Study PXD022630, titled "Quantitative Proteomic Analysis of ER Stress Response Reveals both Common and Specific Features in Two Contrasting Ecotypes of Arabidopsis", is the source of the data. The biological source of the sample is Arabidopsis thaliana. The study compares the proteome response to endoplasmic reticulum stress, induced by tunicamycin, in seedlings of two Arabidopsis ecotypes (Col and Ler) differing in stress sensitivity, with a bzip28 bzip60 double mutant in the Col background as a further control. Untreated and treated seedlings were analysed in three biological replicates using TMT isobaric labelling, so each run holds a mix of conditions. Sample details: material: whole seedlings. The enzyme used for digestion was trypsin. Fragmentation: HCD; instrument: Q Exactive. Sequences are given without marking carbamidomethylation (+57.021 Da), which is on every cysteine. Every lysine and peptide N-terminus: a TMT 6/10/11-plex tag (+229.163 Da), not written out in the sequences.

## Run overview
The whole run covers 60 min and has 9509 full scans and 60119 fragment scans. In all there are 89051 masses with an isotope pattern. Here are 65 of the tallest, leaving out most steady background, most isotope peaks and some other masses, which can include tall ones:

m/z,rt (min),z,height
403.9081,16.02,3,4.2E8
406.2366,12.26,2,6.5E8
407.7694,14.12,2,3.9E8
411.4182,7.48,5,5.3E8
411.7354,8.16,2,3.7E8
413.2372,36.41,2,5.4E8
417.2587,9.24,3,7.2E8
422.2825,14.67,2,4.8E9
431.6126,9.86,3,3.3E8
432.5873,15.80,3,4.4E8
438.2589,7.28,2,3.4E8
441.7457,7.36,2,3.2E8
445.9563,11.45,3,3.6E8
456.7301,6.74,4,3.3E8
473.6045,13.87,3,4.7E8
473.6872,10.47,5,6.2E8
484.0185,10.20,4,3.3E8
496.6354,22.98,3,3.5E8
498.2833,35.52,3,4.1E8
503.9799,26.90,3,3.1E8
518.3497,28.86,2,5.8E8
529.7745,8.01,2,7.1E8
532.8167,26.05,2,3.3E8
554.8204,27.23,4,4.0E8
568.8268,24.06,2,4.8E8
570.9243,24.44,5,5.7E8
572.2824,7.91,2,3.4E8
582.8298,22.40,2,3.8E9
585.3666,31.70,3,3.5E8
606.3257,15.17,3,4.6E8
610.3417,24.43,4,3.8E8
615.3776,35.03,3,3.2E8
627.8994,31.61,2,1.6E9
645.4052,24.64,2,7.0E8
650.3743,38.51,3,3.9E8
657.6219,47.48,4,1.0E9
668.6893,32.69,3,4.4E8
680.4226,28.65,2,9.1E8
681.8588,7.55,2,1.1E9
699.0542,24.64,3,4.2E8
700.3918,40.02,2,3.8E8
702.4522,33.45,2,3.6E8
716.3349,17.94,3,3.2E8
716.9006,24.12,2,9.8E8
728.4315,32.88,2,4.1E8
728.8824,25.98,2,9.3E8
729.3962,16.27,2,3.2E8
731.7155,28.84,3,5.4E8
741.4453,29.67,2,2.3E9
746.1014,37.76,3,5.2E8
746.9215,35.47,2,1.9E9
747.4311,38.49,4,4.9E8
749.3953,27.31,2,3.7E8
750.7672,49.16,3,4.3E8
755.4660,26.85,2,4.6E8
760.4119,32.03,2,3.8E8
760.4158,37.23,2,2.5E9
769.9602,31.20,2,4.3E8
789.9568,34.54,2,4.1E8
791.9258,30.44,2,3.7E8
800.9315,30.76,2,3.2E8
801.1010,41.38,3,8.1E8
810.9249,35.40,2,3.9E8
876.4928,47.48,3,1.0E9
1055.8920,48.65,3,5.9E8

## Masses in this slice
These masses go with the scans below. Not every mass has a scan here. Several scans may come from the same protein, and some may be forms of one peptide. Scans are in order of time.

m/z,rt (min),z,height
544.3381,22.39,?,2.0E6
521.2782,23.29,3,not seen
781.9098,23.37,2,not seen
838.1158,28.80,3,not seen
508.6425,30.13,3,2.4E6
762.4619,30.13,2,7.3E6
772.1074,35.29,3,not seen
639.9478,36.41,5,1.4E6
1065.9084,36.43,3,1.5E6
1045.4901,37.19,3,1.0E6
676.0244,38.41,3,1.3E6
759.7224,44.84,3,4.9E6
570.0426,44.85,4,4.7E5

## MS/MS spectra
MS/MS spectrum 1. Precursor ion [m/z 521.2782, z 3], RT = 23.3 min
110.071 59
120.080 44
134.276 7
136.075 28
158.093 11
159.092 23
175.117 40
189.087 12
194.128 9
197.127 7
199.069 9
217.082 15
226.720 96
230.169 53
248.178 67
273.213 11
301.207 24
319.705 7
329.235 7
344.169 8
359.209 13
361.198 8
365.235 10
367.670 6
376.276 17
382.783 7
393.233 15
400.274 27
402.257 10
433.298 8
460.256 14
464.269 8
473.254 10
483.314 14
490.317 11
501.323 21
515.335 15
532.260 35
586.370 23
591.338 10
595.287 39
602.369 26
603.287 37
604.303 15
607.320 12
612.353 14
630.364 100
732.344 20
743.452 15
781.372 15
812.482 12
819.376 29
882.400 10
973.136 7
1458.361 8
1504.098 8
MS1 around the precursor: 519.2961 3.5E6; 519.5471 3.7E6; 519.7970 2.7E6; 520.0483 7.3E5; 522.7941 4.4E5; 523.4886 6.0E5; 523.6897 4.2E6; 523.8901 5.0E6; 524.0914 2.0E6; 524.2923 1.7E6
Peaks accounted for:
630.364	b4
230.169	cleaved tag
175.117	y1
603.287	y5
532.260	y4
819.376	y7
400.274	b2
602.369	a4
301.207	b1
159.092	Imm-W
501.323	b3
732.344	y6
743.452	b5
483.314	b3-H2O
612.353	b4-H2O
812.482	b6-H2O
273.213	a1
158.093	y1-NH3
361.198	y2
344.169	y2-NH3
Top hit: AVTELSEAGNWR (90%)
Source protein: La-related protein 6B (LARP6B, O80567)

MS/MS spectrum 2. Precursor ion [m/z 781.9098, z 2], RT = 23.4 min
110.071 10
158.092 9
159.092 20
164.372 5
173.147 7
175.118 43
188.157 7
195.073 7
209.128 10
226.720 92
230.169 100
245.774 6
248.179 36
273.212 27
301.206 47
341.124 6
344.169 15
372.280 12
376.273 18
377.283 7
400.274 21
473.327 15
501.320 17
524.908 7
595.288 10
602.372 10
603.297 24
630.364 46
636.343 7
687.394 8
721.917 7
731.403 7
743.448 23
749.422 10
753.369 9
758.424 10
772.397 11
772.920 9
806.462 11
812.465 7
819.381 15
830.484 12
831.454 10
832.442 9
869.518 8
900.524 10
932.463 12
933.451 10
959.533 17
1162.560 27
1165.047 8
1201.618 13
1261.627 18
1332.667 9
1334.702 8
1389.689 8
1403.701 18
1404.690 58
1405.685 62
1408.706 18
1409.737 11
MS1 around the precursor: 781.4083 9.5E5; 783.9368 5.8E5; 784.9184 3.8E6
Peaks accounted for:
230.169	cleaved tag
301.206	b1
630.364	b4
175.118	y1
1162.560	y10
273.212	a1
603.297	y5
743.448	b5
400.274	b2
159.092	Imm-W
1261.627	y11
959.533	b7
501.320	b3
819.381	y7
473.327	a3
344.169	y2-NH3
1201.618	b10
932.463	y8
372.280	a2
830.484	b6
772.397	parent-H2O²⁺
933.451	y8 iso1
602.372	a4
158.092	y1-NH3
812.465	b6-H2O
Top hit: AVTELSEAGNWR isolated at M+1 (99%)
Source protein: La-related protein 6B (LARP6B, O80567)

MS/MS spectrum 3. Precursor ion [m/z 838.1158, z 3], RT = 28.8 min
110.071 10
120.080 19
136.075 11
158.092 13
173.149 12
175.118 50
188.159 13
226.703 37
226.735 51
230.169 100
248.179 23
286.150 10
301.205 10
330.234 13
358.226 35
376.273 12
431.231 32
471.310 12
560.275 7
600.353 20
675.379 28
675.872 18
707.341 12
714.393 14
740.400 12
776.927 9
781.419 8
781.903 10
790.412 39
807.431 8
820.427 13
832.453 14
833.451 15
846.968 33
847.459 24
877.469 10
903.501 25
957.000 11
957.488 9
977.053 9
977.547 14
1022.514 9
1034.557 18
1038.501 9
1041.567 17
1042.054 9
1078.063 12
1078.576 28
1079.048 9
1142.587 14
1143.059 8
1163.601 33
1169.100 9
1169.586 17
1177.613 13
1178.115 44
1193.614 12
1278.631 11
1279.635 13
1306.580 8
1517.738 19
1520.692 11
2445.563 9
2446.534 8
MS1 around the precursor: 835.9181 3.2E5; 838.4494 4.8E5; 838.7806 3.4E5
Peaks accounted for:
230.169	cleaved tag
175.118	y1
790.412	b9²⁺
358.226	b1
1163.601	y9
846.968	b10²⁺
431.231	y3
675.379	b7²⁺
1078.576	y15²⁺ iso1
903.501	b11²⁺
847.459	b10²⁺ iso1
600.353	b3
120.080	Imm-F
675.872	b7²⁺ iso1
1034.557	y8
1041.567	b13²⁺
977.547	b12²⁺ iso1
832.453	parent-NH3³⁺
714.393	b4
1279.635	y10 iso1
820.427	y6
330.234	a1
158.092	y1-NH3
707.341	y5
1078.063	y15²⁺
471.310	b2
136.075	Imm-Y
1278.631	y10
957.000	y13²⁺
781.903	b9-NH3²⁺
286.150	y2-NH3
877.469	b5
1042.054	b13²⁺ iso1
957.488	y13²⁺ iso1
977.053	b12²⁺
781.419	b9-H2O²⁺
560.275	y4
Top hit: QLENYKN(deam)ETILFEQQR (99%)
Source protein: ATP synthase subunit b, chloroplastic (atpF, P56759)

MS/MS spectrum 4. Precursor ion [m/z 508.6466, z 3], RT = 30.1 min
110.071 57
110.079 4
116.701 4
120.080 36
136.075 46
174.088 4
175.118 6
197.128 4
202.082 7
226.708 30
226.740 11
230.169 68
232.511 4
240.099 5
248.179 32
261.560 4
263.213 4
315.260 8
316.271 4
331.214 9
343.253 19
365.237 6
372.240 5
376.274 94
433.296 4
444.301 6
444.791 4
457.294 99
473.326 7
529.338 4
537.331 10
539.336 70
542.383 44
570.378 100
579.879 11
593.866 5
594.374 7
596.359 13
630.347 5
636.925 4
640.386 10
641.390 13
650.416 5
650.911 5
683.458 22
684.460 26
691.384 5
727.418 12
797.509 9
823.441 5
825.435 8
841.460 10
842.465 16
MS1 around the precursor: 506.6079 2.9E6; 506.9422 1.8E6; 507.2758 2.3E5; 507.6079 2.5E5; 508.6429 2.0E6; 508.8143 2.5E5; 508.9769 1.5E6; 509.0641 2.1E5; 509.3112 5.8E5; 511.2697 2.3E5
Peaks accounted for:
570.378	b3
457.294	b2
376.274	y1
539.336	y2
230.169	cleaved tag
136.075	Imm-Y
542.383	a3
683.458	b4
343.253	b1
727.418	y4
841.460	y5
640.386	y3
797.509	b5
315.260	a1
202.082	int NS
823.441	y5-H2O
174.088	int NS-CO
Top hit: LNLINSTYK (90%)
Source protein: ATP synthase subunit b, chloroplastic (atpF, P56759)

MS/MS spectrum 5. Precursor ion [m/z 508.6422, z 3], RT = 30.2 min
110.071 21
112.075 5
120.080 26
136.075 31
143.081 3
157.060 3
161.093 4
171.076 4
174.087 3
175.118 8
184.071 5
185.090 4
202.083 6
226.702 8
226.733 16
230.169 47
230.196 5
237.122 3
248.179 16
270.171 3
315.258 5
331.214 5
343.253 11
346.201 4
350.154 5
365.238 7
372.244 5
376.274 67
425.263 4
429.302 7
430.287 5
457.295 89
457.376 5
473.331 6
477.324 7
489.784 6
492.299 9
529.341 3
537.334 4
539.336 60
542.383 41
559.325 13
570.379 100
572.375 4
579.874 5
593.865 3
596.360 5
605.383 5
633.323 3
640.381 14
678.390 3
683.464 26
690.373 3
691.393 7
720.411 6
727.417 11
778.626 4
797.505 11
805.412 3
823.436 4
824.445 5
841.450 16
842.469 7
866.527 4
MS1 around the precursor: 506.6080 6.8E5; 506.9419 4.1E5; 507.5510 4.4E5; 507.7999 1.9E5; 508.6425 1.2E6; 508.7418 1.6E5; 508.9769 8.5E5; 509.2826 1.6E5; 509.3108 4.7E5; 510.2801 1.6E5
The same precursor as scan 4 and at about the same time. Recurring here: that scan's b3, b4, b5, y1, y2, y3, y4 and y5.
Peaks accounted for:
570.379	b3
457.295	b2
376.274	y1
539.336	y2
230.169	cleaved tag
542.383	a3
136.075	Imm-Y
683.464	b4
841.450	y5
640.381	y3
343.253	b1
727.417	y4
797.505	b5
429.302	a2
202.083	int NS
315.258	a1
184.071	int NS-H2O
866.527	b6-H2O
823.436	y5-H2O
174.087	int NS-CO
270.171	y2²⁺
Top hit: LNLINSTYK (99%)
Source protein: ATP synthase subunit b, chloroplastic (atpF, P56759)

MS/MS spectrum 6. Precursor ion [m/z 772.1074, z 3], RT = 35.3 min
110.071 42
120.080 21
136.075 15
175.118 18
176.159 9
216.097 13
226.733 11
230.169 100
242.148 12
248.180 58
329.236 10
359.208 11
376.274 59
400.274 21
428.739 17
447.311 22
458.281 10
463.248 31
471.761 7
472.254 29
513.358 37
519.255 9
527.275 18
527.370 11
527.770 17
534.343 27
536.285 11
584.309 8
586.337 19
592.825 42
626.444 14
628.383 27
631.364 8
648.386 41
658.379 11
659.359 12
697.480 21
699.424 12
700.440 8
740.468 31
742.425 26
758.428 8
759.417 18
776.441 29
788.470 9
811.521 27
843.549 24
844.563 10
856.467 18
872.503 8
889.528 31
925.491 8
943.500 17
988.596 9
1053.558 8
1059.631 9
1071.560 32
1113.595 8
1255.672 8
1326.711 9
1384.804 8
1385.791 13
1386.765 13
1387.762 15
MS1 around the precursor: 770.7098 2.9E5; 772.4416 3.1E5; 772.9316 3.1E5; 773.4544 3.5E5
Peaks accounted for:
230.169	cleaved tag
376.274	y1
648.386	y4
513.358	b3
1071.560	b8
889.528	y6
776.441	y5
628.383	b4
534.343	y3
742.425	b5
447.311	y2
400.274	b2
759.417	y5-NH3
856.467	b6
943.500	b7
242.148	int AAV
988.596	y7
1326.711	b11
1059.631	y8
1053.558	b8-H2O
925.491	b7-H2O
631.364	y4-NH3
872.503	y6-NH3
1255.672	b10
758.428	y5-H2O
Top hit: AVIN(deam)NNSQLAAVLQNSAK (95%)
Source protein: La-related protein 6B (LARP6B, O80567)

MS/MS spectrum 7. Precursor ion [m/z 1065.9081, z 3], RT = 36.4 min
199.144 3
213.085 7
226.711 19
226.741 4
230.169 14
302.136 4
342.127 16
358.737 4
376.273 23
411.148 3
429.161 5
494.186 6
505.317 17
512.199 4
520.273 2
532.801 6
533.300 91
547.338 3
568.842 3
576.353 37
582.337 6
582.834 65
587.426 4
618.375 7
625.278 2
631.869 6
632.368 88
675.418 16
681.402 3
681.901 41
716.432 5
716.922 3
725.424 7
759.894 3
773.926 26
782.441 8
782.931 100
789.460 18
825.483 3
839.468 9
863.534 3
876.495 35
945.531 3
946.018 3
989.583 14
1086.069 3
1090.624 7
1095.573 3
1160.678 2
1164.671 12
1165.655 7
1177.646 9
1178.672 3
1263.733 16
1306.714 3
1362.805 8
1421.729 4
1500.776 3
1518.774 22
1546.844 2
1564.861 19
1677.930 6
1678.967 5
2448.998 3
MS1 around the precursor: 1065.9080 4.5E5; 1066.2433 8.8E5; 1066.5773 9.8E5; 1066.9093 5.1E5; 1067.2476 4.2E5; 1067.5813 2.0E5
Peaks accounted for:
782.931	b10²⁺
533.300	b5²⁺
632.368	b7²⁺
582.834	b6²⁺
681.901	b8²⁺
576.353	y3
876.495	y6
773.926	b10-H2O²⁺
376.273	y1
1518.774	y12
1564.861	b10
789.460	y5
505.317	y2
1263.733	b7
342.127	int PDE
675.418	y4
989.583	y7
230.169	cleaved tag
1164.671	b6
1177.646	y9
839.468	b11²⁺
1362.805	b8
1090.624	y8
213.085	int PD
725.424	b9²⁺
1165.655	b6 iso1
1677.930	b11
429.161	int PDES
1421.729	y11
358.737	b2²⁺
587.426	b1
302.136	int SDV
1306.714	y10
1095.573	b16-NH3²⁺
863.534	b3
1500.776	y12-H2O
199.144	int VV
759.894	y12²⁺
1546.844	b10-H2O
Top hit: KEFSDVVVSDLPDESTLSNVAEK (99%)
Source protein: Uncharacterized protein At2g41950/T6D20.6 (At2g41950/T6D20.6, Q84WX6)

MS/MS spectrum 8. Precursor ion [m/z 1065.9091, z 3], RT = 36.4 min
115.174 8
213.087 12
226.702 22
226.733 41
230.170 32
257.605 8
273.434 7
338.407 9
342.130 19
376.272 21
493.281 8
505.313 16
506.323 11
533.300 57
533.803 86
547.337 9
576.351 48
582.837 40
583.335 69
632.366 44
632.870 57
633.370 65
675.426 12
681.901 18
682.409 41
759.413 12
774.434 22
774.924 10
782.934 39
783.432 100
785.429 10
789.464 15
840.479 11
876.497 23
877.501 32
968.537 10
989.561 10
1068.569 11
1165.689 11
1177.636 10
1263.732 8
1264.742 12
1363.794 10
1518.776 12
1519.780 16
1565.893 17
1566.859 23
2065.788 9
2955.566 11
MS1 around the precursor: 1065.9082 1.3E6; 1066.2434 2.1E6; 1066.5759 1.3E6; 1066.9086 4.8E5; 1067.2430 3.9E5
Same precursor as scan 7 and at about the same time. Recurring here: that scan's y2, y3, y4, y5, y6, y7, y9 and y12.
Peaks accounted for:
633.370	b7²⁺ iso2
632.870	b7²⁺ iso1
533.300	b5²⁺
576.351	y3
632.366	b7²⁺
582.837	b6²⁺
782.934	b10²⁺
230.170	cleaved tag
876.497	y6
774.434	b10-NH3²⁺
376.272	y1
342.130	int PDE
681.901	b8²⁺
1519.780	y12 iso1
505.313	y2
789.464	y5
675.426	y4
1264.742	b7 iso1
1518.776	y12
506.323	y2 iso1
774.924	b10-NH3²⁺ iso1
1177.636	y9
989.561	y7
1263.732	b7
Top hit: KEFSDVVVSDLPDESTLSNVAEK (99%)
Source protein: Uncharacterized protein At2g41950/T6D20.6 (At2g41950/T6D20.6, Q84WX6)

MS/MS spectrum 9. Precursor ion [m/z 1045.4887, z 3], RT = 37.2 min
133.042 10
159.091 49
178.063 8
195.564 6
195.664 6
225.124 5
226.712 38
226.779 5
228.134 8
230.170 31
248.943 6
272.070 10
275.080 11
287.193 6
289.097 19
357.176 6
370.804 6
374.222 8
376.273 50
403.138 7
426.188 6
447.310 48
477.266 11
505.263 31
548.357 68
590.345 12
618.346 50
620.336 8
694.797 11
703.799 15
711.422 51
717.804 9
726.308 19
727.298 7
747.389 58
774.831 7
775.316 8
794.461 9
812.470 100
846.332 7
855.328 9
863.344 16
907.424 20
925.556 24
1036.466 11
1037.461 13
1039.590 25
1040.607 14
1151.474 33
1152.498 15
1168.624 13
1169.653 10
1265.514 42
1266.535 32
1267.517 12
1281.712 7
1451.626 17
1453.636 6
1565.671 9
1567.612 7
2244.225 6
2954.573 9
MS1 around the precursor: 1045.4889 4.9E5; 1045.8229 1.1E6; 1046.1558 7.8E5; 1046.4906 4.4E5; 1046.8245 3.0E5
Peaks accounted for:
812.470	y5
548.357	y3
747.389	b5
711.422	y4
376.273	y1
618.346	b4
159.091	Imm-W
447.310	y2
1265.514	b9
1151.474	b8
1266.535	b9 iso1
505.263	b3
230.170	cleaved tag
1039.590	y7
925.556	y6
907.424	b6
289.097	int CQ
1451.626	b10
1040.607	y7 iso1
1168.624	y8
1037.461	b7 iso1
590.345	a4
275.080	int NC
477.266	a3
1036.466	b7
133.042	Imm-C(cam)
794.461	y5-H2O
1565.671	b11
374.222	b2
228.134	int NI
403.138	int NCQ
1281.712	y9
357.176	int LEN
287.193	b1
Top hit: GSMIECEDNWNCQLENITYTAK (99%)
Source protein: Small nuclear ribonucleoprotein SmD3a (SMD3A, Q9S7E6)

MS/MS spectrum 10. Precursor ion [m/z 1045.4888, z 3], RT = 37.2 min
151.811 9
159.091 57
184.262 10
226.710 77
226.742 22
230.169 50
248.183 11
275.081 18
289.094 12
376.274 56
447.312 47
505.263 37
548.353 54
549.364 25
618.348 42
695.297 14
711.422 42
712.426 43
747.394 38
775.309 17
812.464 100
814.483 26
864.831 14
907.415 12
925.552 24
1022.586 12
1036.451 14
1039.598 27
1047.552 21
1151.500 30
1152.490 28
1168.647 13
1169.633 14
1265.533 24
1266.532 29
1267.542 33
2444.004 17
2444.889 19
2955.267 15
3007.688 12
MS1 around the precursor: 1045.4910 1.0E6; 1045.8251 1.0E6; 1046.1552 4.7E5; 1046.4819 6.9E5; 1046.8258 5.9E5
The same precursor as scan 9 and at about the same time. Recurring here: scan 9's y1, y2, y3, y4, y5, y6, y7 and y8.
Peaks accounted for:
812.464	y5
159.091	Imm-W
376.274	y1
548.353	y3
230.169	cleaved tag
447.312	y2
711.422	y4
618.348	b4
747.394	b5
505.263	b3
1267.542	b9 iso2
1151.500	b8
1266.532	b9 iso1
1152.490	b8 iso1
1039.598	y7
549.364	y3 iso1
925.552	y6
1265.533	b9
275.081	int NC
1169.633	y8 iso1
1036.451	b7
1168.647	y8
289.094	int CQ
907.415	b6
Top hit: GSMIECEDNWNCQLENITYTAK (99%)
Source protein: Small nuclear ribonucleoprotein SmD3a (SMD3A, Q9S7E6)

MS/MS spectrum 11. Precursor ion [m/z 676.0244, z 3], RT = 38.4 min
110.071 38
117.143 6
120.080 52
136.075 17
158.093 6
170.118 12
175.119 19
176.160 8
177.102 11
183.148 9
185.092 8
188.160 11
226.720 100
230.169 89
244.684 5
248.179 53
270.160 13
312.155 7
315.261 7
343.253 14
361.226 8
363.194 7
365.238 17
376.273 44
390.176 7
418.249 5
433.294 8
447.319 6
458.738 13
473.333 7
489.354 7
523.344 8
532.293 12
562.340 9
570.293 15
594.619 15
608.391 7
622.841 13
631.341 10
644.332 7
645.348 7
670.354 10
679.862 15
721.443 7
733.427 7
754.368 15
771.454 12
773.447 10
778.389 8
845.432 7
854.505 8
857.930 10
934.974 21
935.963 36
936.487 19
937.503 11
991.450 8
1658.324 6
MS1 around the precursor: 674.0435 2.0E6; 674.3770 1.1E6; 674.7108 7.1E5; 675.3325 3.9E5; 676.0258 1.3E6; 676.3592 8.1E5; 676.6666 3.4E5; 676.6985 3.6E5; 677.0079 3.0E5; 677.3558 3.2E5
Peaks accounted for: no assignments
Top hit: no confident match

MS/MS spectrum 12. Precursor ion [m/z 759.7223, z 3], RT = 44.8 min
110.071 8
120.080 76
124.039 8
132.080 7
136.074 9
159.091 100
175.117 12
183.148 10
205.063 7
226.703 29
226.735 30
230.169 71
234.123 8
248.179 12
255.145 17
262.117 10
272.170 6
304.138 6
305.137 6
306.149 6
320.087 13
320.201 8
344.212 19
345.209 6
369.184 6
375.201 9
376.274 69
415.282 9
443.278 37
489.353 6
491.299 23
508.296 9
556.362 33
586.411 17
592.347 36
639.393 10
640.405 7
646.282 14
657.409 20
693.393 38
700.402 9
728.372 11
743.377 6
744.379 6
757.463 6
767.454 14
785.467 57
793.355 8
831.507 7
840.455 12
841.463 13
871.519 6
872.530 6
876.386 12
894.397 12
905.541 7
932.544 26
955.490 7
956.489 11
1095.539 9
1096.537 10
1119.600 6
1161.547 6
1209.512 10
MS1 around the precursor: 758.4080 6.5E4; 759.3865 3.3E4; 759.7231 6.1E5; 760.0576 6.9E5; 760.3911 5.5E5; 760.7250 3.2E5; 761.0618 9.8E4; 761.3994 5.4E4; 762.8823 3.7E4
Peaks accounted for:
159.091	Imm-W
120.080	Imm-F
230.169	cleaved tag
376.274	y1
785.467	b5
693.393	y4
443.278	b2
592.347	y3
556.362	b3
932.544	b6
491.299	y2
657.409	b4
344.212	b1
767.454	b5-H2O
841.463	y5 iso1
320.087	int GM(ox)D
840.455	y5
639.393	b4-H2O
1096.537	y8-CH4SO iso1
415.282	a2
1095.539	y8-CH4SO
955.490	y6
205.063	int GM(ox)
640.405	b4-H2O iso1
757.463	a5
Top hit: NVLTQFWGM(ox)DFTTDK (99%)
Source protein: Small ribosomal subunit protein eS1y (RPS3AB, Q42262)

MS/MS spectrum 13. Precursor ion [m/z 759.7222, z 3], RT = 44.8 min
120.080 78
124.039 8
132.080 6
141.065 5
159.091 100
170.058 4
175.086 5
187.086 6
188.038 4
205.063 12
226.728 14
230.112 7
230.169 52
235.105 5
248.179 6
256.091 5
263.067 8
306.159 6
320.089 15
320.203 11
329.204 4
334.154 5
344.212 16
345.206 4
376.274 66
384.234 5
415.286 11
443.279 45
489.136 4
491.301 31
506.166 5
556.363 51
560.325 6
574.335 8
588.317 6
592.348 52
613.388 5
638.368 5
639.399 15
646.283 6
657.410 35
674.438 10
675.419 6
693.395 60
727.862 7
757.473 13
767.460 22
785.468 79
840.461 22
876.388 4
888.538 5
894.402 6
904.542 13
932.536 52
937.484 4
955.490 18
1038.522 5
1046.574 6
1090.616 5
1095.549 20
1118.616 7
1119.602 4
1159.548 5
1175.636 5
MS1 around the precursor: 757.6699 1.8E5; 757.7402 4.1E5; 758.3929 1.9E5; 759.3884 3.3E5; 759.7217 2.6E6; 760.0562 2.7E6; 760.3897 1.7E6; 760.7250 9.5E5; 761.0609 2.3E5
The same precursor as scan 12 and at about the same time. Recurring here: scan 12's b5, b6, y1, y2, y3, y4, y5 and y6.
Peaks accounted for:
159.091	Imm-W
785.468	b5
120.080	Imm-F
376.274	y1
693.395	y4
230.169	cleaved tag
592.348	y3
932.536	b6
556.363	b3
443.279	b2
657.410	b4
491.301	y2
767.460	b5-H2O
840.461	y5
1095.549	y8-CH4SO
955.490	y6
344.212	b1
320.089	int GM(ox)D
639.399	b4-H2O
904.542	a6
757.473	a5
205.063	int GM(ox)
415.286	a2
574.335	y3-H2O
263.067	int M(ox)D
230.112	int TQ
1118.616	b7
306.159	int FW-CO
1159.548	y8
1038.522	y7-CH4SO
1175.636	b8
506.166	int WGM(ox)D
1090.616	a7
334.154	int FW
1119.602	b7 iso1
937.484	y6-H2O
Top hit: NVLTQFWGM(ox)DFTTDK (99%)
Source protein: Small ribosomal subunit protein eS1y (RPS3AB, Q42262)

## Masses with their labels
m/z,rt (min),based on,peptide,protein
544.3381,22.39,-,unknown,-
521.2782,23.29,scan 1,AVTELSEAGNWR,LARP6B
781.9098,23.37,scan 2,AVTELSEAGNWR isolated at M+1,LARP6B
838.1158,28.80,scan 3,QLENYKN(deam)ETILFEQQR,atpF
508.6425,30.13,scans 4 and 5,LNLINSTYK,atpF
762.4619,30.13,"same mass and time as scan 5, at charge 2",LNLINSTYK,atpF
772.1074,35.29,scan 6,AVIN(deam)NNSQLAAVLQNSAK,LARP6B
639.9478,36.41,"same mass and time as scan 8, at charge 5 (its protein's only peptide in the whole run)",KEFSDVVVSDLPDESTLSNVAEK,Uncharacterized protein At2g41950/T6D20.6 (Q84WX6) (rests on one peptide)
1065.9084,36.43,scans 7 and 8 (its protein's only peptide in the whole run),KEFSDVVVSDLPDESTLSNVAEK,Uncharacterized protein At2g41950/T6D20.6 (Q84WX6) (rests on one peptide)
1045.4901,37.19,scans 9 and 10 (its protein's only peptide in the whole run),GSMIECEDNWNCQLENITYTAK,SMD3A (rests on one peptide)
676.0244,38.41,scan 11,unknown,-
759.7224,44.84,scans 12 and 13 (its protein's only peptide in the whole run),NVLTQFWGM(ox)DFTTDK,RPS3AB (rests on one peptide)
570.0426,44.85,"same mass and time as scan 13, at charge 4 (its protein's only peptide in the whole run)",NVLTQFWGM(ox)DFTTDK,RPS3AB (rests on one peptide)

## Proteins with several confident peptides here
- Scans 1, 2 and 6: 2 peptides of La-related protein 6B (LARP6B, O80567). These scans cover residues 241-258 and 360-371 of its 545 residues.
- Scans 3, 4 and 5: 2 peptides of ATP synthase subunit b, chloroplastic (atpF, P56759). These scans cover residues 108-116 and 120-135 of its 184 residues.